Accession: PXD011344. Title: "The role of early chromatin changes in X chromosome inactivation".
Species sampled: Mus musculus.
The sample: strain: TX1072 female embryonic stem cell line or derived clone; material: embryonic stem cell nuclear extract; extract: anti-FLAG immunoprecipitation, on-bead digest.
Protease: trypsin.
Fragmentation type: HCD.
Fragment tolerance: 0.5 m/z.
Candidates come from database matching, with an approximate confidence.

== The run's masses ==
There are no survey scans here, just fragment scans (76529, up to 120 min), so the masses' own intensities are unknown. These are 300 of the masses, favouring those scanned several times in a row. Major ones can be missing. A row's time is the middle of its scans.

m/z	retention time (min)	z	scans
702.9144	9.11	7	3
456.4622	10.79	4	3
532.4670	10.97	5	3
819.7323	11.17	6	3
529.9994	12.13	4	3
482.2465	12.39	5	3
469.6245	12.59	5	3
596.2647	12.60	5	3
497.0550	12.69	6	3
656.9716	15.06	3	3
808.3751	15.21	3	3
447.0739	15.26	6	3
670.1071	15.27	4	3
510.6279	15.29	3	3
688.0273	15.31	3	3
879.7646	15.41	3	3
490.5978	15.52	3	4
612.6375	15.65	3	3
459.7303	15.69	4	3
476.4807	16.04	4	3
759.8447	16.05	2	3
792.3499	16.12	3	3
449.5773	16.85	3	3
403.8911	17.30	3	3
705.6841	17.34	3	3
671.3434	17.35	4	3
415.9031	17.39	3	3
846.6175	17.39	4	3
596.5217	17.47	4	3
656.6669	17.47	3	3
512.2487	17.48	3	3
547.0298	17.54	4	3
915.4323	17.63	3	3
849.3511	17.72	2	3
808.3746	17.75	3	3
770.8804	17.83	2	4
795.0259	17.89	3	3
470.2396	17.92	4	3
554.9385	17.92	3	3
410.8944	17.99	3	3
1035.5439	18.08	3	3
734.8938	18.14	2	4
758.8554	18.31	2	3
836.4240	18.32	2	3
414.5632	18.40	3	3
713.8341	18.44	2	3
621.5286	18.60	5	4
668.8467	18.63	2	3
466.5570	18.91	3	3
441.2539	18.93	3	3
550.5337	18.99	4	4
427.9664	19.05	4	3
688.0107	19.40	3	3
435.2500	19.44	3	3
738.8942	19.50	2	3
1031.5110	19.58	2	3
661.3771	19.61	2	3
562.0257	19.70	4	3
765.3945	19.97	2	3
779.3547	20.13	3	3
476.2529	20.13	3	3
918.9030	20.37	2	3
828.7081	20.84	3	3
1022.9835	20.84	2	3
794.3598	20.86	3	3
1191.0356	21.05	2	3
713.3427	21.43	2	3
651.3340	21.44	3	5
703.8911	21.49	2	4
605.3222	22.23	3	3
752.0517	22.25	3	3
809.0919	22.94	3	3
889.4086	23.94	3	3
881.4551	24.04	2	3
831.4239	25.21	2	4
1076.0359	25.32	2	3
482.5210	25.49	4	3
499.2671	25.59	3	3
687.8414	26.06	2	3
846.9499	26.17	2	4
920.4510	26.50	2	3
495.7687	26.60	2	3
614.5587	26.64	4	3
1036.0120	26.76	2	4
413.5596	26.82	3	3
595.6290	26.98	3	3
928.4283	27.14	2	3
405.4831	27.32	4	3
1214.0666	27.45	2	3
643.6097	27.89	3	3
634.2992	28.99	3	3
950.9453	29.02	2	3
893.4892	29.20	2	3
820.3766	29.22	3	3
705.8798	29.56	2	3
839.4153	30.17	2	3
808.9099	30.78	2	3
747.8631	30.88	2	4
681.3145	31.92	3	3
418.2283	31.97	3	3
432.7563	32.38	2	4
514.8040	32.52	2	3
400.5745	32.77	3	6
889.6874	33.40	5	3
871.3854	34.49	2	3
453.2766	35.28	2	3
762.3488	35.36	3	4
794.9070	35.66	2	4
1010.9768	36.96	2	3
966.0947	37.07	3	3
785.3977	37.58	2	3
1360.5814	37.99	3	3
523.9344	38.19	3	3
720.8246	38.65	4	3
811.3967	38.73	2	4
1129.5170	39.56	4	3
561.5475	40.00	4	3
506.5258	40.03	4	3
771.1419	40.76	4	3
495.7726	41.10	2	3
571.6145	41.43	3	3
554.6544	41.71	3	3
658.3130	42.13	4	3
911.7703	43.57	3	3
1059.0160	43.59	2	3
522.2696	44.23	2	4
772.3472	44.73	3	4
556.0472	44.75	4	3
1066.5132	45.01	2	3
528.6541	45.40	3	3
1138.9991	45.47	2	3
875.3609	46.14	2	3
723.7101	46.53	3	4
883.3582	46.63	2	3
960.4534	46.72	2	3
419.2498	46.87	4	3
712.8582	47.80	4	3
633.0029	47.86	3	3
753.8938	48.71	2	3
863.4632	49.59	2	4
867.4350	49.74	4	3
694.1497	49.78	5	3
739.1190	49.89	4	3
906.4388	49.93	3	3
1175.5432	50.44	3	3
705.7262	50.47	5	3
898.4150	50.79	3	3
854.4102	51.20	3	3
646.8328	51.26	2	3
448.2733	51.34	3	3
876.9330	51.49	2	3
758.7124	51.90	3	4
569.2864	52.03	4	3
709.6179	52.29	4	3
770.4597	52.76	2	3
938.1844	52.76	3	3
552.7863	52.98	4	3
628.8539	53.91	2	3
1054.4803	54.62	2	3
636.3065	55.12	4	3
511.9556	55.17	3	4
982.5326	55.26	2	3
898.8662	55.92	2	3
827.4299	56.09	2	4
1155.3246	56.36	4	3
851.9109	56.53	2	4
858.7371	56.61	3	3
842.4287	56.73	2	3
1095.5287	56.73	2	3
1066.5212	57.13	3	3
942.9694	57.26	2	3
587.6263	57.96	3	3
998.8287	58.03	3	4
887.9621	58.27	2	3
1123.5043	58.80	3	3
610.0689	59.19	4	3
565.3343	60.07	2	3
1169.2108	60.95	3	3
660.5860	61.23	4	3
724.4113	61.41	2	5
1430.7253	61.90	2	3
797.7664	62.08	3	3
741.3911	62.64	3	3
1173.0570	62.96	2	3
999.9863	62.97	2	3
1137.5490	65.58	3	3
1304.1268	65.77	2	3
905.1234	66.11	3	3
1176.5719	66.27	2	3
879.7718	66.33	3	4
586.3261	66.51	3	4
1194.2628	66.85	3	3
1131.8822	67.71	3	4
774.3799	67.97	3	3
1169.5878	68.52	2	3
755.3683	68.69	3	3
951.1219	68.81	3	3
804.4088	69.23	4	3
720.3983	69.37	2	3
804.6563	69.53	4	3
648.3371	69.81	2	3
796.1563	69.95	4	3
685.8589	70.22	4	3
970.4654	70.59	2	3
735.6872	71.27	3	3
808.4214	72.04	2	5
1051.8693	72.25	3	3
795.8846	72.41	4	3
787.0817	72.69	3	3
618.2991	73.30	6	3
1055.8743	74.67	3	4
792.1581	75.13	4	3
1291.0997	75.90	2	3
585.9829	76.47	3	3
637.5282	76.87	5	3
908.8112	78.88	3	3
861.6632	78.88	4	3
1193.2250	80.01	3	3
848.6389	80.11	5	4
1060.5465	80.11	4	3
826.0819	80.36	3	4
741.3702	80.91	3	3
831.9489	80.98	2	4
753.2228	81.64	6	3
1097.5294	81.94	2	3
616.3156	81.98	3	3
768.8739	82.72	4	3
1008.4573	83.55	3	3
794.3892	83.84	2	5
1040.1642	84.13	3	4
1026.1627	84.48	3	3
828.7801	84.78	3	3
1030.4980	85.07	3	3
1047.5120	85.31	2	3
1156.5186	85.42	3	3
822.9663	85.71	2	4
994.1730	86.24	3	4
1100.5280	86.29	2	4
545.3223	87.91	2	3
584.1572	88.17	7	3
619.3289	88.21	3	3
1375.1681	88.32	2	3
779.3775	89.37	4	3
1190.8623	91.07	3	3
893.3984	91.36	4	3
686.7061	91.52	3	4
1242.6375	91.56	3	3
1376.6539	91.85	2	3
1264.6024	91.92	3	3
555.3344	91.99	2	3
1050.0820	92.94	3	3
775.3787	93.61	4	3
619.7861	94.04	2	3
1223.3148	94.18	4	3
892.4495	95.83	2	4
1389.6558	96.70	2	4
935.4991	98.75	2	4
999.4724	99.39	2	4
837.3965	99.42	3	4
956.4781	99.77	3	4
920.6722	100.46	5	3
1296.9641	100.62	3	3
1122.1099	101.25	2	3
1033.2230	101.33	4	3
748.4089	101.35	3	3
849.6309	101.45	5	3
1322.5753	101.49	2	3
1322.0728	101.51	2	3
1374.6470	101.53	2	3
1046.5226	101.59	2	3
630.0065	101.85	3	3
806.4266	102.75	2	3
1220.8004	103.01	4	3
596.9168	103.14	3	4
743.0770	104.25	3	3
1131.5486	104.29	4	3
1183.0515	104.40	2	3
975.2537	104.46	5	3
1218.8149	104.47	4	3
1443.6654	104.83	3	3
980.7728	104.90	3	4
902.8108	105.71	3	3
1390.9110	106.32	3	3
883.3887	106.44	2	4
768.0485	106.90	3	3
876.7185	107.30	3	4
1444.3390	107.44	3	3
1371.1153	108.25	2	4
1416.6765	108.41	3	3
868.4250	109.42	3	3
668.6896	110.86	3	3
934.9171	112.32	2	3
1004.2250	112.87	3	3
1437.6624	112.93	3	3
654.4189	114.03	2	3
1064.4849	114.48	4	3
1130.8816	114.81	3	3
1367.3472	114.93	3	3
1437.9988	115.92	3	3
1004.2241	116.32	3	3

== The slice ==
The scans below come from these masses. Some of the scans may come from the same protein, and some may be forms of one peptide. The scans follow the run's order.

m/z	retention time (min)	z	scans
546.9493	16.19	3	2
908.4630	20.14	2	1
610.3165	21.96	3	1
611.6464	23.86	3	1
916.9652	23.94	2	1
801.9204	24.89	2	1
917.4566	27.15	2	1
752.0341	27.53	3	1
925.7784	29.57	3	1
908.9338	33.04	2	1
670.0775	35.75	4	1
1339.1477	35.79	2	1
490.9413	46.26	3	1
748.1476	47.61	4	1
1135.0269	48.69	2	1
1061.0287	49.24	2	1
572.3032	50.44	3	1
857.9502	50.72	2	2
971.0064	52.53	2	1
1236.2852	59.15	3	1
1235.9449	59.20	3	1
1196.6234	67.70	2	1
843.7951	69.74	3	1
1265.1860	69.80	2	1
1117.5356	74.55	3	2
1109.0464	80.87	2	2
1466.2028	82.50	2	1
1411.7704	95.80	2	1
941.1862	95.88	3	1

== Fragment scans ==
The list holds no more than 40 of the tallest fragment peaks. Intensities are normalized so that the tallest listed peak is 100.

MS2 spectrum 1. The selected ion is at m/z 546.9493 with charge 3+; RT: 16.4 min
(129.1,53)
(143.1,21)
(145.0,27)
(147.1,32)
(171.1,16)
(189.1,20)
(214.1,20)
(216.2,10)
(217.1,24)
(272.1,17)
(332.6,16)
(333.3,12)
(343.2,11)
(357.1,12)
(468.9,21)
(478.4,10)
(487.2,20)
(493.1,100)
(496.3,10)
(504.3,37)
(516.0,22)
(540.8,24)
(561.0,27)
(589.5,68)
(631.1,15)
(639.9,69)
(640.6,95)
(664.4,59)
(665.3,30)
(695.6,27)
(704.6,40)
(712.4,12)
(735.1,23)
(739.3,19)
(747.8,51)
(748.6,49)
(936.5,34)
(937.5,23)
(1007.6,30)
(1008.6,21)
Sequence: GSSETGLAGSKPFSSVK
Reliability: firm
Protein: Pleckstrin homology domain containing, family A member 5 (Plekha5, E9Q6H8)
Ions assigned: {"147.1": "y1+", "664.4": "y6+", "936.5": "y9+", "468.9": "y9++", "1007.6": "y10+", "504.3": "y10++", "561.0": "y11++", "589.5": "y12++", "639.9": "y13++", "704.6": "y14++", "747.8": "y15++", "145.0": "b2+", "129.1": "y1-H2O+", "695.6": "y14-H2O++", "214.1": "b3-H2O+", "343.2": "b4-H2O+ or b8-H2O++", "665.3": "y6+ M+1", "937.5": "y9+ M+1", "1008.6": "y10+ M+1"}

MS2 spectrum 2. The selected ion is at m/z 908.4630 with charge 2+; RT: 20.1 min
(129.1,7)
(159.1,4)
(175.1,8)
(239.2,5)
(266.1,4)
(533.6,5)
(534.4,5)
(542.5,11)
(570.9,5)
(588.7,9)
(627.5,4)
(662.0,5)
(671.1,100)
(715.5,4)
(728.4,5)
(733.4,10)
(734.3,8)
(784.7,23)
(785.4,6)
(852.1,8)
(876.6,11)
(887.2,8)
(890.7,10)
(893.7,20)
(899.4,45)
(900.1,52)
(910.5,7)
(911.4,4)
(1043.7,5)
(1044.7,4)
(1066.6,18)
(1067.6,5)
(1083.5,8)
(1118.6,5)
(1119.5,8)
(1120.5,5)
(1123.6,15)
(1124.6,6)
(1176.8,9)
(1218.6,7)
Sequence: SVSSDSLGPPRPVSTSSR
Reliability: good
Protein: Calmodulin-regulated spectrin-associated protein 3 (Camsap3, Q80VC9)
Ions assigned: {"175.1": "y1+", "570.9": "y11++", "627.5": "y12++", "671.1": "y13++", "728.4": "y14++", "1123.6": "y11-NH3+", "662.0": "y13-H2O++", "159.1": "a2+", "542.5": "y10++ or b11++", "733.4": "y7+ or b8+", "1066.6": "y10-NH3+ or b11-NH3+", "899.4": "p-H2O++", "1124.6": "y11-NH3+ M+1"}

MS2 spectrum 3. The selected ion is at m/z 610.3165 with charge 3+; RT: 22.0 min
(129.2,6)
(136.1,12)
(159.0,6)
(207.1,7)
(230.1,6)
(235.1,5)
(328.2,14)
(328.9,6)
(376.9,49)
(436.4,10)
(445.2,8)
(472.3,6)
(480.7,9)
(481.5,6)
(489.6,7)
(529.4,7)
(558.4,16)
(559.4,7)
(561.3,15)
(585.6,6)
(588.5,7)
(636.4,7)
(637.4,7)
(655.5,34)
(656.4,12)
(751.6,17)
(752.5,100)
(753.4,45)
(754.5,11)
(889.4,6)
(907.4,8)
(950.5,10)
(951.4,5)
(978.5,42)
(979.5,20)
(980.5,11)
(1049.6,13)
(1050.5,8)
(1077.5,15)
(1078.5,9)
Sequence: AYMRNPSSAVPPPAGSVK
Reliability: good
Protein: LIM domain only 7 (Lmo7, E9PYF4)
Ions assigned: {"558.4": "y6+", "655.5": "y7+", "328.2": "y7++", "752.5": "y8+", "376.9": "y8++", "235.1": "b2+", "907.4": "b8+", "978.5": "b9+", "1077.5": "b10+", "129.2": "y1-H2O+", "889.4": "b8-H2O+", "480.7": "b9-H2O++", "207.1": "a2+", "950.5": "a9+", "1049.6": "a10+", "136.1": "Y immonium", "559.4": "y6+ M+1", "656.4": "y7+ M+1", "753.4": "y8+ M+1", "979.5": "b9+ M+1", "1078.5": "b10+ M+1"}

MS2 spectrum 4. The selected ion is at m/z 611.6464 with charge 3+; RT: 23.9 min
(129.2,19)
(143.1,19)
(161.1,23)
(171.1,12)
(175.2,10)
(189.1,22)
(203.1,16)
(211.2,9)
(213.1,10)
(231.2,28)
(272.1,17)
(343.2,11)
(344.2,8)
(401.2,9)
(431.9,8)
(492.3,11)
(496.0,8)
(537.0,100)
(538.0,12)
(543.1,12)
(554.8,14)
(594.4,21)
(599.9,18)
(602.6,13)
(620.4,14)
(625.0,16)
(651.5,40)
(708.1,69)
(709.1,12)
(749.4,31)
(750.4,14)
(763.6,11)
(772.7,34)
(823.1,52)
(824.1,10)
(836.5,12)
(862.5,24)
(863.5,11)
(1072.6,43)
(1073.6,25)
Sequence: STTELNDPLIEKNGSSK
Reliability: firm
Protein: LIM domain only 7 (Lmo7, E9PYF4)
Ions assigned: {"492.3": "y5+", "620.4": "y6+", "749.4": "y7+", "862.5": "y8+", "431.9": "y8++", "1072.6": "y10+", "537.0": "y10++", "594.4": "y11++", "651.5": "y12++", "708.1": "y13++", "772.7": "y14++", "823.1": "y15++", "189.1": "b2+", "543.1": "b10++", "129.2": "y1-H2O+", "763.6": "y14-H2O++", "171.1": "b2-H2O+", "272.1": "b3-H2O+", "401.2": "b4-H2O+", "161.1": "a2+ or y3++", "750.4": "y7+ M+1", "863.5": "y8+ M+1", "1073.6": "y10+ M+1"}

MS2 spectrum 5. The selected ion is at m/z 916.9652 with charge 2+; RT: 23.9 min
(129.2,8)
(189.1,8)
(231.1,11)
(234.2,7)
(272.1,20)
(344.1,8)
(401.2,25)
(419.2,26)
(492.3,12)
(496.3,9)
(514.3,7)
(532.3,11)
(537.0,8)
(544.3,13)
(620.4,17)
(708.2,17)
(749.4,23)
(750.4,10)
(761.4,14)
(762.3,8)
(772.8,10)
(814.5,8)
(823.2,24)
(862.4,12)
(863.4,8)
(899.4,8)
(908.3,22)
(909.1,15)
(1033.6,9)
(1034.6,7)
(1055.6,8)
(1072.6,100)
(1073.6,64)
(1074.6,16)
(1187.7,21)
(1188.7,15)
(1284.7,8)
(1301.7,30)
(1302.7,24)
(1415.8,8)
The same neutral mass as scan 4, in a different charge state and at about the same time. Shared peaks include scan 4's y5+, y6+, y7+, y8+, y10+, y10++, y13++ and y15++.
Sequence: STTELNDPLIEKNGSSK
Reliability: firm
Protein: LIM domain only 7 (Lmo7, E9PYF4)
Ions assigned: {"234.2": "y2+", "492.3": "y5+", "620.4": "y6+", "749.4": "y7+", "862.4": "y8+", "1072.6": "y10+", "537.0": "y10++", "1187.7": "y11+", "1301.7": "y12+", "708.2": "y13++", "823.2": "y15++", "189.1": "b2+", "419.2": "b4+", "532.3": "b5+", "761.4": "b7+", "129.2": "y1-H2O+", "1055.6": "y10-NH3+", "1284.7": "y12-NH3+", "272.1": "b3-H2O+", "401.2": "b4-H2O+", "514.3": "b5-H2O+", "908.3": "p-H2O++", "750.4": "y7+ M+1", "762.3": "b7+ M+1", "863.4": "y8+ M+1", "1073.6": "y10+ M+1", "1188.7": "y11+ M+1", "1302.7": "y12+ M+1"}

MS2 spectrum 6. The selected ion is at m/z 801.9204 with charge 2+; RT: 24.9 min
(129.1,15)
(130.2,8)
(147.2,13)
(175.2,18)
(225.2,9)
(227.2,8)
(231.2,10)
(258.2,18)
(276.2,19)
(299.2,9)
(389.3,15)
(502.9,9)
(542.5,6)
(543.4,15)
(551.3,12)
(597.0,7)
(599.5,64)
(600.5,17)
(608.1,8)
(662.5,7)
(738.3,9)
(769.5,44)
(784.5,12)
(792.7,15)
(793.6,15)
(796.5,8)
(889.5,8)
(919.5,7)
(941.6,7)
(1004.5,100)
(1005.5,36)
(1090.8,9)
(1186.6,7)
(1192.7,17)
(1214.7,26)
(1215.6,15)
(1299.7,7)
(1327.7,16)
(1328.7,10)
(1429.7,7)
Sequence: SRSTTELNDPLIEK
Reliability: firm
Protein: LIM domain only 7 (Lmo7, E9PYF4)
Ions assigned: {"147.2": "y1+", "276.2": "y2+", "389.3": "y3+", "599.5": "y5+", "941.6": "y8+", "662.5": "b6+", "889.5": "b8+", "1004.5": "b9+", "502.9": "b9++", "551.3": "b10++", "1214.7": "b11+", "608.1": "b11++", "1327.7": "b12+", "129.1": "y1-H2O+", "258.2": "y2-H2O+", "227.2": "b2-NH3+", "542.5": "b10-H2O++", "1186.6": "a11+", "1299.7": "a12+", "792.7": "p-H2O++", "600.5": "y5+ M+1", "1005.5": "b9+ M+1", "1215.6": "b11+ M+1", "1328.7": "b12+ M+1"}

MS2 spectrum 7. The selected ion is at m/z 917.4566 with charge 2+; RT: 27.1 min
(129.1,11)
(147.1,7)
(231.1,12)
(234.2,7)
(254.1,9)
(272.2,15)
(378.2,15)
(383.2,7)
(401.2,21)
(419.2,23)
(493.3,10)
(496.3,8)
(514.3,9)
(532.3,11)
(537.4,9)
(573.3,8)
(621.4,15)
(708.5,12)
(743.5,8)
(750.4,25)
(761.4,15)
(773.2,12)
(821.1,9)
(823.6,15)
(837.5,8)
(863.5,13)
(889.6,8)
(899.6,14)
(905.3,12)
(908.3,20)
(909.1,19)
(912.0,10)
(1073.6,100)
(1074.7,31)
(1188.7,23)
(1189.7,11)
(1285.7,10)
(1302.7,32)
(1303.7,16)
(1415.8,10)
Against scan 4, the neutral mass is about 0.98 Da heavier. Shared peaks include scan 4's y10++, y13++ and y15++.
Sequence: STTELNDPLIEKN[Deamidated]GSSK
Reliability: firm
Protein: LIM domain only 7 (Lmo7, E9PYF4)
Ions assigned: {"147.1": "y1+", "234.2": "y2+", "378.2": "y4+", "493.3": "y5+", "621.4": "y6+", "750.4": "y7+", "863.5": "y8+", "1073.6": "y10+", "537.4": "y10++", "1188.7": "y11+", "1302.7": "y12+", "1415.8": "y13+", "708.5": "y13++", "773.2": "y14++", "823.6": "y15++", "419.2": "b4+", "532.3": "b5+", "761.4": "b7+", "129.1": "y1-H2O+", "1285.7": "y12-NH3+", "272.2": "b3-H2O+", "401.2": "b4-H2O+", "514.3": "b5-H2O+", "743.5": "b7-H2O+", "908.3": "p-H2O++", "1074.7": "y10+ M+1", "1189.7": "y11+ M+1", "1303.7": "y12+ M+1"}

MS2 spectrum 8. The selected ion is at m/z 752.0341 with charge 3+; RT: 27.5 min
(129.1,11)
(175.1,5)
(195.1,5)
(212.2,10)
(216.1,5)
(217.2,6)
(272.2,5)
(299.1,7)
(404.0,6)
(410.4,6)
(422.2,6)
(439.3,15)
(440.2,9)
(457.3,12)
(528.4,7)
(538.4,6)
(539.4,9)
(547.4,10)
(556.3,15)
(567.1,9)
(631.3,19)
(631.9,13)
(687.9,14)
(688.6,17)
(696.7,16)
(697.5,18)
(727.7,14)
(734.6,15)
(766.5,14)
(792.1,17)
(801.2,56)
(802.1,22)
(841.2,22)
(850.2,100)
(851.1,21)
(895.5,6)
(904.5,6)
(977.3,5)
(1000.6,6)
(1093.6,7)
Sequence: NPSSAVPPPAGSVKTS[Phospho]PGSPSPR
Reliability: good
Alternative assignments: NPSSAVPPPAGSVKTSPGS[Phospho]PSPR - speculative
The site of the modification is ambiguous.
Protein: LIM domain only 7 (Lmo7, E9PYF4)
Ions assigned (first sequence): {"175.1": "y1+", "272.2": "y2+", "697.5": "y7+", "1093.6": "y10+", "547.4": "y10++", "850.2": "y17++", "567.1": "y17+++", "212.2": "b2+", "299.1": "b3+", "457.3": "b5+", "556.3": "b6+", "766.5": "y8-H3PO4+", "631.3": "y12-H2O++", "841.2": "y17-H2O++", "195.1": "b2-NH3+", "538.4": "b6-H2O+", "539.4": "b6-NH3+", "528.4": "a6+", "439.3": "b5-H2O+ or y4-NH3+", "801.2": "y17-H3PO4++ or y16++"}

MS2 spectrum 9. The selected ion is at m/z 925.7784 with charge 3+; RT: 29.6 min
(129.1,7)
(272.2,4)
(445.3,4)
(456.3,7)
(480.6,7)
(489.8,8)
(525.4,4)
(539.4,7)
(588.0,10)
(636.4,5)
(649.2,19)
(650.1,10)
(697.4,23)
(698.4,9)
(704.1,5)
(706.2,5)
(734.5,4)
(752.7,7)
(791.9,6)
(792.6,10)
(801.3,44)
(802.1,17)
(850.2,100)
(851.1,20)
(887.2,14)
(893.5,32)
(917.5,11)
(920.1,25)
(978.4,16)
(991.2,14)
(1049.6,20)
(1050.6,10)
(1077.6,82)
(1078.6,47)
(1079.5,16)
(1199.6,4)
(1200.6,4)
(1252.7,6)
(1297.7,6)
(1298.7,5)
Compared with scan 8, the neutral mass is about 521.23 Da heavier. Recurring here: scan 8's y2+, y7+ and y17++. Moved by the same mass: scan 8's b5+ to 978.4 (b9+ here), b6+ to 1077.6 (b10+ here).
Sequence: AYMRNPSSAVPPPAGSVKTS[Phospho]PGSPSPR
Reliability: fair
Alternative assignments: AYMRNPSSAVPPPAGSVKT[Phospho]SPGSPSPR - speculative
The site of the modification is ambiguous.
Protein: LIM domain only 7 (Lmo7, E9PYF4)
Ions assigned (first sequence): {"272.2": "y2+", "456.3": "y4+", "697.4": "y7+", "801.3": "y16++", "850.2": "y17++", "978.4": "b9+", "489.8": "b9++", "1077.6": "b10+", "539.4": "b10++", "588.0": "b11++", "525.4": "y5-H2O+", "704.1": "y15-H3PO4++", "649.2": "y21-H3PO4+++", "991.2": "b20-H3PO4++", "1049.6": "a10+", "792.6": "b16++ or y16-H2O++", "893.5": "p-H3PO4+++", "920.1": "p-H2O+++", "698.4": "y7+ M+1", "1078.6": "b10+ M+1"}

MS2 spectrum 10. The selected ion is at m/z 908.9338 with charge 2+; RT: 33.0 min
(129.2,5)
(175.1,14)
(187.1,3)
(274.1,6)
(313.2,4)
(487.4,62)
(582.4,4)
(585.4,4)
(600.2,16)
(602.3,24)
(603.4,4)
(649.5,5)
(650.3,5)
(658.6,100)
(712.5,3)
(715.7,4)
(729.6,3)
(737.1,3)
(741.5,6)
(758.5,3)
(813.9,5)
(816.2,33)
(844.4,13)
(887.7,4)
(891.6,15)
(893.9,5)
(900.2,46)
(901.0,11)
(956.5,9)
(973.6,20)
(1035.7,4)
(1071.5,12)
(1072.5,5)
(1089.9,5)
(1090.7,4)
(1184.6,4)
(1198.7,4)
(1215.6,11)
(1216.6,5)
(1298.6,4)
Sequence: GESLDNLDSQRPGSWR
Reliability: firm
Protein: LIM domain only 7 (Lmo7, E9PYF4)
Ions assigned: {"175.1": "y1+", "602.3": "y5+", "758.5": "y6+", "973.6": "y8+", "487.4": "y8++", "658.6": "y11++", "816.2": "y14++", "187.1": "b2+", "274.1": "b3+", "844.4": "b8+", "1215.6": "b11+", "585.4": "y5-NH3+", "741.5": "y6-NH3+", "956.5": "y8-NH3+", "1071.5": "y9-NH3+", "1184.6": "y10-NH3+", "1298.6": "y11-NH3+", "649.5": "y11-H2O++", "712.5": "b7-NH3+", "1198.7": "b11-NH3+", "900.2": "p-H2O++", "603.4": "y5+ M+1", "1072.5": "y9-NH3+ M+1", "1216.6": "b11+ M+1"}

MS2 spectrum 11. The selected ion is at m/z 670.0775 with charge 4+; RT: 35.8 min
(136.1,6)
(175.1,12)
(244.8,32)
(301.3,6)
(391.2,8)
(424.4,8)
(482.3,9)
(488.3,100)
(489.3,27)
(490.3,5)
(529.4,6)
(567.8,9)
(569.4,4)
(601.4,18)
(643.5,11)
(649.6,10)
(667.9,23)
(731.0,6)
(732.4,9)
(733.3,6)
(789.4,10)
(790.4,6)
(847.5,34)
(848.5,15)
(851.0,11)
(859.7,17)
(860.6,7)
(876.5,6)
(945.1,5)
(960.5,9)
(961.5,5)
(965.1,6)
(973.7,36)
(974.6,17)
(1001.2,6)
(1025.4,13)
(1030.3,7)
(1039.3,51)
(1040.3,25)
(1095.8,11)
Sequence: RPIDSYDLPKREDDTSGMLPTDR
Reliability: firm
Protein: LIM domain only 7 (Lmo7, E9PYF4)
Ions assigned: {"175.1": "y1+", "391.2": "y3+", "488.3": "y4+", "244.8": "y4++", "601.4": "y5+", "301.3": "y5++", "789.4": "y7+", "876.5": "y8+", "859.7": "y15++", "482.3": "b4+", "569.4": "b5+", "847.5": "b7+", "424.4": "b7++", "960.5": "b8+", "945.1": "b16++", "1039.3": "b18++", "1095.8": "b19++", "649.6": "y17+++ or b17+++", "732.4": "y6+ or b6+", "973.7": "y17++ or b17++", "136.1": "Y immonium", "489.3": "y4+ M+1", "790.4": "y7+ M+1", "848.5": "b7+ M+1", "961.5": "b8+ M+1"}

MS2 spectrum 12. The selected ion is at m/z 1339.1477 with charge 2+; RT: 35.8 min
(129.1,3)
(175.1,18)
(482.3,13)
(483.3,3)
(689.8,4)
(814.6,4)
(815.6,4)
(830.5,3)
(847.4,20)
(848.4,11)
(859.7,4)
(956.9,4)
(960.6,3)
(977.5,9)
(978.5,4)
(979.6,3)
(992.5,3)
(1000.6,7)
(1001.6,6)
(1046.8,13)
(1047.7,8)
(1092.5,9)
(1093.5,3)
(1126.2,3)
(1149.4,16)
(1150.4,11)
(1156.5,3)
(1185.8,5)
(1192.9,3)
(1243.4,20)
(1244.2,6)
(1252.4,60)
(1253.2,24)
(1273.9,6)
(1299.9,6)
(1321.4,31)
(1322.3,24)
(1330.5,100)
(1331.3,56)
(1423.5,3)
The same neutral mass as scan 11, in a different charge state and at about the same time. Recurring here: that scan's b4+, b7+, b8+, y1+ and y15++.
Sequence: RPIDSYDLPKREDDTSGMLPTDR
Reliability: good
Protein: LIM domain only 7 (Lmo7, E9PYF4)
Ions assigned: {"175.1": "y1+", "977.5": "y9+", "1092.5": "y10+", "859.7": "y15++", "482.3": "b4+", "847.4": "b7+", "960.6": "b8+", "1185.8": "b10+", "830.5": "b7-NH3+", "129.1": "a1+", "1252.4": "b22++ or y22-H2O++", "1330.5": "p-H2O++", "483.3": "b4+ M+1", "848.4": "b7+ M+1", "978.5": "y9+ M+1", "1093.5": "y10+ M+1"}

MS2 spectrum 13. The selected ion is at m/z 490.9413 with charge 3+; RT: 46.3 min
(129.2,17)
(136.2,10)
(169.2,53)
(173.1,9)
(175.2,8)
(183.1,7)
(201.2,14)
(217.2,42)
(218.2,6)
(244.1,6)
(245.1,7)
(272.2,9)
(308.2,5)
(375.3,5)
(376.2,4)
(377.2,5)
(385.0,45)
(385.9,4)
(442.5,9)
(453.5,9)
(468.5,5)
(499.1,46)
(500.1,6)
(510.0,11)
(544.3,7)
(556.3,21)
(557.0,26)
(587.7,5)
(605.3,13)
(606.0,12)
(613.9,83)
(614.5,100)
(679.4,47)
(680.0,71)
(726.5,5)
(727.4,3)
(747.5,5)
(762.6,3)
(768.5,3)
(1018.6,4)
Sequence: LMDDLDKVLRPR
Reliability: firm
Protein: Calmodulin-regulated spectrin-associated protein 3 (Camsap3, Q80VC9)
Ions assigned: {"175.2": "y1+", "272.2": "y2+", "768.5": "y6+", "385.0": "y6++", "442.5": "y7++", "499.1": "y8++", "556.3": "y9++", "613.9": "y10++", "679.4": "y11++", "453.5": "y11+++", "245.1": "b2+", "217.2": "a2+", "605.3": "y10-NH3++ or y10-H2O++"}

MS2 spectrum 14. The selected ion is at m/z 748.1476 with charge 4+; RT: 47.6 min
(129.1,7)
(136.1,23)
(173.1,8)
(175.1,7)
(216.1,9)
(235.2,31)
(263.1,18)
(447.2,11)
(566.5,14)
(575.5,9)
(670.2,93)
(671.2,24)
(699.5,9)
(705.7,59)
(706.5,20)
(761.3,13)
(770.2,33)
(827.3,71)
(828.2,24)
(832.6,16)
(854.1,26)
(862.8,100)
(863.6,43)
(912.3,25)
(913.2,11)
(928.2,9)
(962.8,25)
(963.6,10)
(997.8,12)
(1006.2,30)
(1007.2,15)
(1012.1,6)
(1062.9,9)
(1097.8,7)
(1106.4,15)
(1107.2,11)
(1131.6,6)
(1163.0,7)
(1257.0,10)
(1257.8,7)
Sequence: VYSQSTLSLSTVANEAPNNLGVKRPTSR
Reliability: firm
Protein: Calmodulin-regulated spectrin-associated protein 3 (Camsap3, Q80VC9)
Ions assigned: {"175.1": "y1+", "670.2": "y12++", "705.7": "y13++", "770.2": "y14++", "827.3": "y15++", "862.8": "y16++", "575.5": "y16+++", "912.3": "y17++", "962.8": "y18++", "1006.2": "y19++", "1062.9": "y20++", "1106.4": "y21++", "1163.0": "y22++", "263.1": "b2+", "235.2": "a2+", "1257.0": "y24++ or b24-H2O++", "136.1": "Y immonium"}

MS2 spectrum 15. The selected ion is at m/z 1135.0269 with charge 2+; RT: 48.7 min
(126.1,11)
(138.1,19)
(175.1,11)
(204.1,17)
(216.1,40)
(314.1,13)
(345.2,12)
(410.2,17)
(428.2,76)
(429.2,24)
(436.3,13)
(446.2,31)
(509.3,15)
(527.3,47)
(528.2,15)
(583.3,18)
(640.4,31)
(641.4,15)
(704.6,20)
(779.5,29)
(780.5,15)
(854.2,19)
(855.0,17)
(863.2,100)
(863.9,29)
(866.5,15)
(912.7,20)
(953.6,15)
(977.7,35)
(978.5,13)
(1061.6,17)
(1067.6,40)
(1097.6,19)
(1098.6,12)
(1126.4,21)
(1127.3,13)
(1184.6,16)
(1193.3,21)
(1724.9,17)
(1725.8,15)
Sequence: NTETVPSQNNSGSSSPVFNFR
Reliability: firm
Protein: Calmodulin-regulated spectrin-associated protein 3 (Camsap3, Q80VC9)
Ions assigned: {"175.1": "y1+", "436.3": "y3+", "583.3": "y4+", "779.5": "y6+", "866.5": "y7+", "953.6": "y8+", "1097.6": "y10+", "1184.6": "y11+", "1724.9": "y16+", "863.2": "y16++", "912.7": "y17++", "216.1": "b2+", "345.2": "b3+", "446.2": "b4+", "428.2": "b4-H2O+", "527.3": "b5-H2O+", "1067.6": "b10-H2O+", "780.5": "y6+ M+1", "1098.6": "y10+ M+1", "1725.8": "y16+ M+1"}

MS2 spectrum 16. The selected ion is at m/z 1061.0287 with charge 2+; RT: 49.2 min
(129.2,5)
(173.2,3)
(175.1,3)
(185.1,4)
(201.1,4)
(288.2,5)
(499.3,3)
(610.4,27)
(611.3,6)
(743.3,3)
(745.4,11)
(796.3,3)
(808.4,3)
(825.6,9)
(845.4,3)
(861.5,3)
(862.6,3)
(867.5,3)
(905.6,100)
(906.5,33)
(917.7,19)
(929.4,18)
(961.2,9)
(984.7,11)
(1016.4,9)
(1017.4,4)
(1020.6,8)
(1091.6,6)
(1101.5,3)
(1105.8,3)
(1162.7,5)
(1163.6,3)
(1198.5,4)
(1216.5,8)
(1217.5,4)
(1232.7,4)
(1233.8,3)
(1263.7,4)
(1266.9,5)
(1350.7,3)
Sequence: SLSPSPDSSTAADPPTPPQLR
Reliability: firm
Protein: Pleckstrin homology domain containing, family A member 5 (Plekha5, E9Q6H8)
Ions assigned: {"175.1": "y1+", "610.4": "y5+", "808.4": "y7+", "905.6": "y8+", "1020.6": "y9+", "1091.6": "y10+", "1162.7": "y11+", "1263.7": "y12+", "1350.7": "y13+", "825.6": "y16++", "917.7": "y18++", "961.2": "y19++", "201.1": "b2+", "1101.5": "b12+", "1216.5": "b13+", "1198.5": "b13-H2O+", "173.2": "a2+", "743.3": "a8+", "611.3": "y5+ M+1", "906.5": "y8+ M+1", "1163.6": "y11+ M+1", "1217.5": "b13+ M+1"}

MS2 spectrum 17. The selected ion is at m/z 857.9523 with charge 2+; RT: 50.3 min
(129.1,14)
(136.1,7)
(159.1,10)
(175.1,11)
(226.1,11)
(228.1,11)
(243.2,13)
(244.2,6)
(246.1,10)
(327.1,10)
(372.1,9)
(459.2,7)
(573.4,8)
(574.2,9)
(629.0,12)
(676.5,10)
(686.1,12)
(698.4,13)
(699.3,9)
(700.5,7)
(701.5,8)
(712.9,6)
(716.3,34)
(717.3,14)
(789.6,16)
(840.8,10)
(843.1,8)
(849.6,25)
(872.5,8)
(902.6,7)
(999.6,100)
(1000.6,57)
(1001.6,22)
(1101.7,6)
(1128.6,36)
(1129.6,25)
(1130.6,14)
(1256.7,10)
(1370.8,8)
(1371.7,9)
Sequence: SASVNKEPICLPGIMR
Reliability: firm
Protein: LIM domain only 7 (Lmo7, E9PYF4)
Ions assigned: {"175.1": "y1+", "573.4": "y5+", "789.6": "y7+", "902.6": "y8+", "999.6": "y9+", "1128.6": "y10+", "1256.7": "y11+", "629.0": "y11++", "1370.8": "y12+", "686.1": "y12++", "159.1": "b2+", "246.1": "b3+", "459.2": "b5+", "716.3": "b7+", "228.1": "b3-H2O+", "327.1": "b4-H2O+", "698.4": "b7-H2O+", "717.3": "b7+ M+1", "1000.6": "y9+ M+1", "1129.6": "y10+ M+1"}

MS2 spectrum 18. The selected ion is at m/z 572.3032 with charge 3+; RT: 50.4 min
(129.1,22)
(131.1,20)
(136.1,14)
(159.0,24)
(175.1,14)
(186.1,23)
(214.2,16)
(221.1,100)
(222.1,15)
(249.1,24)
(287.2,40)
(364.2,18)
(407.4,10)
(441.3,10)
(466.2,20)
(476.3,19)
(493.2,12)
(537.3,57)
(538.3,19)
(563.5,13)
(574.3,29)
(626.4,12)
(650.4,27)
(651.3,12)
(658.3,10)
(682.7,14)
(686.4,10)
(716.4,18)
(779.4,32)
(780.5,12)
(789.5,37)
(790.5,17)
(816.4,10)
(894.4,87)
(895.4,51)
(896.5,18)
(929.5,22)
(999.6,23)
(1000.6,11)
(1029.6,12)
The same neutral mass as scan 17, in a different charge state and at about the same time. The peaks in common include that scan's b2+, b7+, y1+, y7+ and y9+.
Sequence: SASVNKEPICLPGIMR
Reliability: firm
Protein: LIM domain only 7 (Lmo7, E9PYF4)
Ions assigned: {"175.1": "y1+", "476.3": "y4+", "287.2": "y5++", "686.4": "y6+", "789.5": "y7+", "999.6": "y9+", "779.4": "y14++", "159.0": "b2+", "716.4": "b7+", "407.4": "b8++", "1029.6": "b10+", "441.3": "b5-H2O+", "131.1": "a2+", "790.5": "y7+ M+1", "1000.6": "y9+ M+1"}

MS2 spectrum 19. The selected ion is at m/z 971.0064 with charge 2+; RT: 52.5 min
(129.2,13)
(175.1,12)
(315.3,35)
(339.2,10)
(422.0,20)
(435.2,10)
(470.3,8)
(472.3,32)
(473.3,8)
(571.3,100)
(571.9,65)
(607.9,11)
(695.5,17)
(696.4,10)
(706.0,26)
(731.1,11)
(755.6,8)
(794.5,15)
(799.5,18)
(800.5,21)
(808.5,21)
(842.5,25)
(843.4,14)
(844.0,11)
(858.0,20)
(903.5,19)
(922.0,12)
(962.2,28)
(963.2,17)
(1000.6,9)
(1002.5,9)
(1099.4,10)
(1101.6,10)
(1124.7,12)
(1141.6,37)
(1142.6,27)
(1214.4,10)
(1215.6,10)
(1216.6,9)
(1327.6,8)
Sequence: GLSVLGASDPSDVRDSPLR
Reliability: good
Protein: Pleckstrin homology domain containing, family A member 5 (Plekha5, E9Q6H8)
Ions assigned: {"175.1": "y1+", "472.3": "y4+", "842.5": "y7+", "1141.6": "y10+", "571.3": "y10++", "470.3": "b5+", "800.5": "b9+", "1099.4": "b12+", "339.2": "b4-H2O+", "962.2": "p-H2O++", "473.3": "y4+ M+1", "843.4": "y7+ M+1", "1142.6": "y10+ M+1"}

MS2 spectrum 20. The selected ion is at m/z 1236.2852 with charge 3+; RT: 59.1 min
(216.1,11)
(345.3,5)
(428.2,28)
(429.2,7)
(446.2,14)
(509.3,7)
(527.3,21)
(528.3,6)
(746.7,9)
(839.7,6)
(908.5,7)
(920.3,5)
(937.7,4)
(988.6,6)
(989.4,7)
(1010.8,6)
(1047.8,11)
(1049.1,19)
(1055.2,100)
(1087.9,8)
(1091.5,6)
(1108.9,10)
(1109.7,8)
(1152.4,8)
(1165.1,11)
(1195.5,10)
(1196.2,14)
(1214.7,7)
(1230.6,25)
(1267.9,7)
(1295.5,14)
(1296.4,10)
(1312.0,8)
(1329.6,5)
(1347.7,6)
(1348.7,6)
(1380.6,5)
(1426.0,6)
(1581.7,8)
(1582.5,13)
Sequence: NTETVPSQNNSGSSSPVFNFRHPLLSPGGPQSPLR with an M+1 precursor
Reliability: speculative
Protein: Calmodulin-regulated spectrin-associated protein 3 (Camsap3, Q80VC9), if the peptide is right
Ions assigned: {"908.5": "y9+", "1010.8": "y18++", "1152.4": "y21++", "1195.5": "y22++", "1267.9": "y24++", "1581.7": "y30++", "1087.9": "y31+++", "216.1": "b2+", "345.3": "b3+", "446.2": "b4+", "1047.8": "b20++", "1091.5": "y11-NH3+", "428.2": "b4-H2O+", "527.3": "b5-H2O+", "1108.9": "y20++ or y11+"}

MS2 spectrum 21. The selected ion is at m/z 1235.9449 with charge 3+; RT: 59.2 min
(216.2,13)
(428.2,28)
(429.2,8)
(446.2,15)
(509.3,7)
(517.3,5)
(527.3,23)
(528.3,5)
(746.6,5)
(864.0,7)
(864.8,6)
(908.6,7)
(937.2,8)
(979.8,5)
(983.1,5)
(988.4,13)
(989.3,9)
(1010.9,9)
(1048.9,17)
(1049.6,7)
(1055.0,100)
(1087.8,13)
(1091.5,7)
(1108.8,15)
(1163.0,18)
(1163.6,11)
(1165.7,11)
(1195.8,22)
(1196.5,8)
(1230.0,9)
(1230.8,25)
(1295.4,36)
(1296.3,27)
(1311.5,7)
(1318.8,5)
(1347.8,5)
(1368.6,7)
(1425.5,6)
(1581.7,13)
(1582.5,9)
Relative to scan 15, this peptide measures about 1436.77 Da heavier. Recurring here: scan 15's b2+ and b4+. Moved by the same mass, divided by the ion's charge: scan 15's y16++ to 1581.7 (y30++ here).
Sequence: NTETVPSQNNSGSSSPVFNFRHPLLSPGGPQSPLR
Reliability: good
Protein: Calmodulin-regulated spectrin-associated protein 3 (Camsap3, Q80VC9)
Ions assigned: {"908.6": "y9+", "1318.8": "y13+", "937.2": "y17++", "1010.9": "y18++", "1195.8": "y22++", "1311.5": "y25++", "1368.6": "y26++", "1425.5": "y27++", "1581.7": "y30++", "1055.0": "y30+++", "1087.8": "y31+++", "216.2": "b2+", "446.2": "b4+", "428.2": "b4-H2O+", "527.3": "b5-H2O+", "517.3": "a5+", "1108.8": "y11+ or y20++", "429.2": "b4-H2O+ M+1"}

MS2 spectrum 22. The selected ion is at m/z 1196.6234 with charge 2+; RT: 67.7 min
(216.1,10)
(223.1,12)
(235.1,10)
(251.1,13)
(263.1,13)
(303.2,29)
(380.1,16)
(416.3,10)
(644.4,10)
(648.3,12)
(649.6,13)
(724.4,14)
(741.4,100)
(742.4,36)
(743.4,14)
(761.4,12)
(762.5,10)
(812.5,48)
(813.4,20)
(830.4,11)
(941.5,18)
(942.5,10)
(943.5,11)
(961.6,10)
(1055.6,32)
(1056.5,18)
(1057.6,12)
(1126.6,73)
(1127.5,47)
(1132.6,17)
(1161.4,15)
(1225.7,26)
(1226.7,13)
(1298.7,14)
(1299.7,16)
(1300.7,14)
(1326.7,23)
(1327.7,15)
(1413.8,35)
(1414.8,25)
Sequence: VYSQSTLSLSTVANEAPNNLGVK
Reliability: firm
Protein: Calmodulin-regulated spectrin-associated protein 3 (Camsap3, Q80VC9)
Ions assigned: {"303.2": "y3+", "416.3": "y4+", "644.4": "y6+", "741.4": "y7+", "812.5": "y8+", "941.5": "y9+", "1055.6": "y10+", "1126.6": "y11+", "1225.7": "y12+", "1326.7": "y13+", "1413.8": "y14+", "263.1": "b2+", "724.4": "y7-NH3+", "648.3": "b6-H2O+", "761.4": "b7-H2O+", "961.6": "b9-H2O+", "235.1": "a2+", "742.4": "y7+ M+1", "813.4": "y8+ M+1", "942.5": "y9+ M+1", "1056.5": "y10+ M+1", "1127.5": "y11+ M+1", "1226.7": "y12+ M+1", "1327.7": "y13+ M+1", "1414.8": "y14+ M+1"}

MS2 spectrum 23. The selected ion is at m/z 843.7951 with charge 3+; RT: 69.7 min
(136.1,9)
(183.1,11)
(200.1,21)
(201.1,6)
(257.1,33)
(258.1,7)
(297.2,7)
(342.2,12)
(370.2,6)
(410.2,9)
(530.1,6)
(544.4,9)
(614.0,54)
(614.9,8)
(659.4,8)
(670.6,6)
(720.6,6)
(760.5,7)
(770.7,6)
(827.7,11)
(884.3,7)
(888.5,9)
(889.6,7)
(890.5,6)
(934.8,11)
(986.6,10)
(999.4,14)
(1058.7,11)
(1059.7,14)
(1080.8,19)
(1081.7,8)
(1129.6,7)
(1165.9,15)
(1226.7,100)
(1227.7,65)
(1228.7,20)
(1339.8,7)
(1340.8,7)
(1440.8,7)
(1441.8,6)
Sequence: AQGLYETINVTIPAGIQTDQKIR
Reliability: firm
Protein: DnaJ homolog subfamily A member 3, mitochondrial (Dnaja3, Q99M87)
Ions assigned: {"544.4": "y4+", "659.4": "y5+", "760.5": "y6+", "888.5": "y7+", "1058.7": "y9+", "530.1": "y9++", "1129.6": "y10+", "1226.7": "y11+", "614.0": "y11++", "1339.8": "y12+", "670.6": "y12++", "1440.8": "y13+", "770.7": "y14++", "827.7": "y15++", "884.3": "y16++", "934.8": "y17++", "999.4": "y18++", "1080.8": "y19++", "1165.9": "y21++", "200.1": "b2+", "257.1": "b3+", "370.2": "b4+", "183.1": "b2-NH3+", "342.2": "a4+", "136.1": "Y immonium", "1227.7": "y11+ M+1", "1340.8": "y12+ M+1", "1441.8": "y13+ M+1"}

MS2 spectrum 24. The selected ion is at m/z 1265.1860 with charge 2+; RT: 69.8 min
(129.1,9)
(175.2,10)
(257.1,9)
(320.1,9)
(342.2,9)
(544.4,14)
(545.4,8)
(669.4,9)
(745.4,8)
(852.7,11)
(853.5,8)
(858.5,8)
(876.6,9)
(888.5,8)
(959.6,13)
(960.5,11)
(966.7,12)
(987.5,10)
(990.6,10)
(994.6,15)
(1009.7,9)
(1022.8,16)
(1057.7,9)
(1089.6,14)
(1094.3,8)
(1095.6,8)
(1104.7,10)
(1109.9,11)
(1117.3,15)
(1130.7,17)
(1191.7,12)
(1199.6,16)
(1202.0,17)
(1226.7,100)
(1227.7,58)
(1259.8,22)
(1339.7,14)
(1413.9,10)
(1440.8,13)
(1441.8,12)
Same neutral mass as scan 23, at another charge and at about the same time. Shared peaks include that scan's b3+, y4+, y7+, y11+, y12+ and y13+.
Sequence: AQGLYETINVTIPAGIQTDQKIR
Reliability: good
Protein: DnaJ homolog subfamily A member 3, mitochondrial (Dnaja3, Q99M87)
Ions assigned: {"175.2": "y1+", "544.4": "y4+", "888.5": "y7+", "1226.7": "y11+", "1339.7": "y12+", "1440.8": "y13+", "257.1": "b3+", "876.6": "b8+", "990.6": "b9+", "1089.6": "b10+", "745.4": "b7-H2O+", "858.5": "b8-H2O+", "342.2": "a4+", "1227.7": "y11+ M+1", "1441.8": "y13+ M+1"}

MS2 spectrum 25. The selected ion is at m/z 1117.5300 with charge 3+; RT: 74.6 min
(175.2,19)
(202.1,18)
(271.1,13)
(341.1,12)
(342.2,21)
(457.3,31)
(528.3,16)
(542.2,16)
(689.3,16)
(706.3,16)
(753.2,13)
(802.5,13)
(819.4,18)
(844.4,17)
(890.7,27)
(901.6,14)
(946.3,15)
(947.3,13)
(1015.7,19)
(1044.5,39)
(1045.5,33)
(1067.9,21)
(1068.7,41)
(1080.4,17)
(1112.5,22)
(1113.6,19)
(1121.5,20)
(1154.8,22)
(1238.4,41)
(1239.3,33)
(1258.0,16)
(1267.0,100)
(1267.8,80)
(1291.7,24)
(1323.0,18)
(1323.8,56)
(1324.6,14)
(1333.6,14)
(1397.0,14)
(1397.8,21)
Sequence: NSSAQAFLGPENPEEPYLDGINYNCVAPGKR
Reliability: good
Protein: Structural maintenance of chromosomes protein 1A (Smc1a, Q9CU62)
Ions assigned: {"175.2": "y1+", "457.3": "y4+", "528.3": "y5+", "844.4": "y8+", "1121.5": "y10+", "1291.7": "y12+", "890.7": "y16++", "1067.9": "y19++", "1238.4": "y22++", "1267.0": "y23++", "1323.0": "y24++", "1397.0": "y25++", "202.1": "b2+", "706.3": "b7+", "819.4": "b8+", "271.1": "b3-H2O+", "542.2": "b6-NH3+", "689.3": "b7-NH3+", "802.5": "b8-NH3+", "342.2": "b4-H2O+ or y3-H2O+"}

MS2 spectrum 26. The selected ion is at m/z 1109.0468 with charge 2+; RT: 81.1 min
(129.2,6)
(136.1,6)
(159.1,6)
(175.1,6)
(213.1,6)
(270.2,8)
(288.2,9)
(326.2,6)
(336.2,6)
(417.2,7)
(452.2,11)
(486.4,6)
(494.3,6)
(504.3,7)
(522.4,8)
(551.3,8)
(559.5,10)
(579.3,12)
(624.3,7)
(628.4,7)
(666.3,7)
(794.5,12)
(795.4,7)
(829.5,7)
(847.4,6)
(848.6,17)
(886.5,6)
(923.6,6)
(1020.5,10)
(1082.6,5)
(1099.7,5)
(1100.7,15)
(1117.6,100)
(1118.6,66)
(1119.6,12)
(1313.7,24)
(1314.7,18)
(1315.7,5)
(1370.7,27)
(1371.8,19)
Sequence: SVTFSPDLGPVPPEGLGDYNR
Reliability: firm
Protein: Calmodulin-regulated spectrin-associated protein 3 (Camsap3, Q80VC9)
Ions assigned: {"175.1": "y1+", "452.2": "y3+", "624.3": "y5+", "794.5": "y7+", "923.6": "y8+", "1020.5": "y9+", "1117.6": "y10+", "559.5": "y10++", "1313.7": "y12+", "1370.7": "y13+", "848.6": "y16++", "288.2": "b3+", "522.4": "b5+", "847.4": "b8+", "1099.7": "y10-H2O+", "270.2": "b3-H2O+", "417.2": "b4-H2O+", "504.3": "b5-H2O+", "829.5": "b8-H2O+", "886.5": "b9-H2O+", "1082.6": "b11-H2O+", "159.1": "a2+", "494.3": "a5+", "136.1": "Y immonium", "795.4": "y7+ M+1", "1118.6": "y10+ M+1", "1314.7": "y12+ M+1", "1371.8": "y13+ M+1"}

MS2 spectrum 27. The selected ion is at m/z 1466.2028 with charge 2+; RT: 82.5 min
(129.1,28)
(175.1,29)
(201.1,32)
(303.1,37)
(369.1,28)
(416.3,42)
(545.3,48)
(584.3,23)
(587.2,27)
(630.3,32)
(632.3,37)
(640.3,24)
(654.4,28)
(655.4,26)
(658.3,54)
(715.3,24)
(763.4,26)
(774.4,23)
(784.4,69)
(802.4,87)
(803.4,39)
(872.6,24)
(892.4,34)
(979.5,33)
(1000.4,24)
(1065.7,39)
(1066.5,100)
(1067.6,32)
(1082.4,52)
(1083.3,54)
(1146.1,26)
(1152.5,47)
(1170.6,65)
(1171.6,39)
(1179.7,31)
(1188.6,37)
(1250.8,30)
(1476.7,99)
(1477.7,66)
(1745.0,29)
Sequence: AEAESGLGSPTSTPVAPEALSSEMSELGAR
Reliability: firm
Protein: Calmodulin-regulated spectrin-associated protein 3 (Camsap3, Q80VC9)
Ions assigned: {"175.1": "y1+", "303.1": "y3+", "416.3": "y4+", "545.3": "y5+", "632.3": "y6+", "763.4": "y7+", "892.4": "y8+", "979.5": "y9+", "1066.5": "y10+", "1179.7": "y11+", "1250.8": "y12+", "1476.7": "y14+", "872.6": "y17++", "1065.7": "y21++", "201.1": "b2+", "658.3": "b7+", "715.3": "b8+", "802.4": "b9+", "1000.4": "b11+", "1188.6": "b13+", "640.3": "b7-H2O+", "784.4": "b9-H2O+", "1170.6": "b13-H2O+", "774.4": "a9+ or y15++", "803.4": "b9+ M+1", "1067.6": "y10+ M+1", "1171.6": "b13-H2O+ M+1", "1477.7": "y14+ M+1"}

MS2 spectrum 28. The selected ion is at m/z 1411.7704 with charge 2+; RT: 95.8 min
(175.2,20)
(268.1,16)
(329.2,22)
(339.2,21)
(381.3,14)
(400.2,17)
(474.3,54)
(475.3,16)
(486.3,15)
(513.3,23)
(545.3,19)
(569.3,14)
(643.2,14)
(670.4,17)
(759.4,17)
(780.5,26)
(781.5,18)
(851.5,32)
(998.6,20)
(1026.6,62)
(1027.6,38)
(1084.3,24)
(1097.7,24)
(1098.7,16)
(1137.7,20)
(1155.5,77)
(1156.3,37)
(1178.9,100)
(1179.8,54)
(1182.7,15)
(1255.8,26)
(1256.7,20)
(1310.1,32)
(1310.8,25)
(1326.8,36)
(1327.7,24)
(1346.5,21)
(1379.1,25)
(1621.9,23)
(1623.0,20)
Sequence: LAQEAPGLAFTTPVVASAAPVATLAPTTR with an M+1 precursor
Reliability: tentative
Protein: Calmodulin-regulated spectrin-associated protein 3 (Camsap3, Q80VC9), if the peptide is right
Ions assigned: {"175.2": "y1+", "474.3": "y4+", "545.3": "y5+", "759.4": "y7+", "1026.6": "y10+", "1097.7": "y11+", "1255.8": "y13+", "1326.8": "y14+", "1621.9": "y17+", "1155.5": "y24++", "513.3": "b5+", "780.5": "b8+", "851.5": "b9+", "998.6": "b10+", "1182.7": "b12-H2O+", "475.3": "y4+ M+1", "1027.6": "y10+ M+1", "1098.7": "y11+ M+1", "1256.7": "y13+ M+1", "1327.7": "y14+ M+1", "1623.0": "y17+ M+1"}

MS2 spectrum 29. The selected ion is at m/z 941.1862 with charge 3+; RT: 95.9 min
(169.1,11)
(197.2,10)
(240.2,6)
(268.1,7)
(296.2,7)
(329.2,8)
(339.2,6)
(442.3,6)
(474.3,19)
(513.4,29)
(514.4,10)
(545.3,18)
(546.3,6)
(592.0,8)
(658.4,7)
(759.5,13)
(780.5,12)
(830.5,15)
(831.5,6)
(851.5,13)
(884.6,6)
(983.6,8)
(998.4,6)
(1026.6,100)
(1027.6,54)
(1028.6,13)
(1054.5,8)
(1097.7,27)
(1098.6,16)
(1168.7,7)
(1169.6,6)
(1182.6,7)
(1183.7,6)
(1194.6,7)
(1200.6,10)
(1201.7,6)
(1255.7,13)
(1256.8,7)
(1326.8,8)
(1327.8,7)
Sequence: LAQEAPGLAFTTPVVASAAPVATLAPTTR
Reliability: firm
Protein: Calmodulin-regulated spectrin-associated protein 3 (Camsap3, Q80VC9)
Ions assigned: {"474.3": "y4+", "545.3": "y5+", "658.4": "y6+", "759.5": "y7+", "830.5": "y8+", "1026.6": "y10+", "1097.7": "y11+", "1168.7": "y12+", "1255.7": "y13+", "1326.8": "y14+", "442.3": "b4+", "513.4": "b5+", "780.5": "b8+", "851.5": "b9+", "998.4": "b10+", "1200.6": "b12+", "296.2": "b3-NH3+", "1182.6": "b12-H2O+", "514.4": "b5+ M+1", "546.3": "y5+ M+1", "831.5": "y8+ M+1", "1027.6": "y10+ M+1", "1098.6": "y11+ M+1", "1169.6": "y12+ M+1", "1201.7": "b12+ M+1", "1256.8": "y13+ M+1", "1327.8": "y14+ M+1"}

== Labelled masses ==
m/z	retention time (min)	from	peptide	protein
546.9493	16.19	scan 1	GSSETGLAGSKPFSSVK	Plekha5
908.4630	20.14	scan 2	SVSSDSLGPPRPVSTSSR	Camsap3
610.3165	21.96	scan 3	AYMRNPSSAVPPPAGSVK	Lmo7
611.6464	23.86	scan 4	STTELNDPLIEKNGSSK	Lmo7
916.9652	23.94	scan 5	STTELNDPLIEKNGSSK	Lmo7
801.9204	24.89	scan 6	SRSTTELNDPLIEK	Lmo7
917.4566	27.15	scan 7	STTELNDPLIEKN[Deamidated]GSSK	Lmo7
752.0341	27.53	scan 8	NPSSAVPPPAGSVKTS[Phospho]PGSPSPR (site uncertain)	Lmo7
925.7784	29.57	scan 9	AYMRNPSSAVPPPAGSVKTS[Phospho]PGSPSPR (site uncertain)	Lmo7
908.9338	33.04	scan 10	GESLDNLDSQRPGSWR	Lmo7
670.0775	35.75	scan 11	RPIDSYDLPKREDDTSGMLPTDR	Lmo7
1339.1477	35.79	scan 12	RPIDSYDLPKREDDTSGMLPTDR	Lmo7
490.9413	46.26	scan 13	LMDDLDKVLRPR	Camsap3
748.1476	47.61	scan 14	VYSQSTLSLSTVANEAPNNLGVKRPTSR	Camsap3
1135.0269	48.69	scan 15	NTETVPSQNNSGSSSPVFNFR	Camsap3
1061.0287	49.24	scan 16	SLSPSPDSSTAADPPTPPQLR	Plekha5
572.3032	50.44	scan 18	SASVNKEPICLPGIMR	Lmo7
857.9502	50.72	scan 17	SASVNKEPICLPGIMR	Lmo7
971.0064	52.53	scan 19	GLSVLGASDPSDVRDSPLR	Plekha5
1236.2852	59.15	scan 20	NTETVPSQNNSGSSSPVFNFRHPLLSPGGPQSPLR with an M+1 precursor (only a guess)	Camsap3, if the peptide is right
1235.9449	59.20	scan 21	NTETVPSQNNSGSSSPVFNFRHPLLSPGGPQSPLR	Camsap3
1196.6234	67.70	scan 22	VYSQSTLSLSTVANEAPNNLGVK	Camsap3
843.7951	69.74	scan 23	AQGLYETINVTIPAGIQTDQKIR	Dnaja3
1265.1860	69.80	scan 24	AQGLYETINVTIPAGIQTDQKIR	Dnaja3
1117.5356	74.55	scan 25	NSSAQAFLGPENPEEPYLDGINYNCVAPGKR	Smc1a
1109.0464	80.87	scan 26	SVTFSPDLGPVPPEGLGDYNR	Camsap3
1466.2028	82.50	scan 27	AEAESGLGSPTSTPVAPEALSSEMSELGAR	Camsap3
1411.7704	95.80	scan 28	LAQEAPGLAFTTPVVASAAPVATLAPTTR with an M+1 precursor (uncertain)	Camsap3, if the peptide is right
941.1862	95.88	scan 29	LAQEAPGLAFTTPVVASAAPVATLAPTTR	Camsap3

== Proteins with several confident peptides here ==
- Scans 1, 16 and 19: 3 peptides of Pleckstrin homology domain containing, family A member 5 (Plekha5, E9Q6H8). These scans cover residues 883-899, 1088-1106 and 1241-1261 of its 1269 residues.
- Scans 2, 13, 14, 15, 21, 22, 26, 27 and 29: 9 peptides of Calmodulin-regulated spectrin-associated protein 3 (Camsap3, Q80VC9). These scans cover residues 337-371, 429-446, 578-607, 679-699, 936-964, 993-1004 and 1047-1074 of its 1252 residues. Scans 20 and 28 may belong here too.
- Scans 3, 4, 5, 6, 7, 8, 9, 10, 11, 12, 17 and 18: 8 peptides of LIM domain only 7 (Lmo7, E9PYF4). These scans cover residues 1419-1441, 1444-1462, 1514-1529, 1531-1546 and 1580-1606 of its 1699 residues.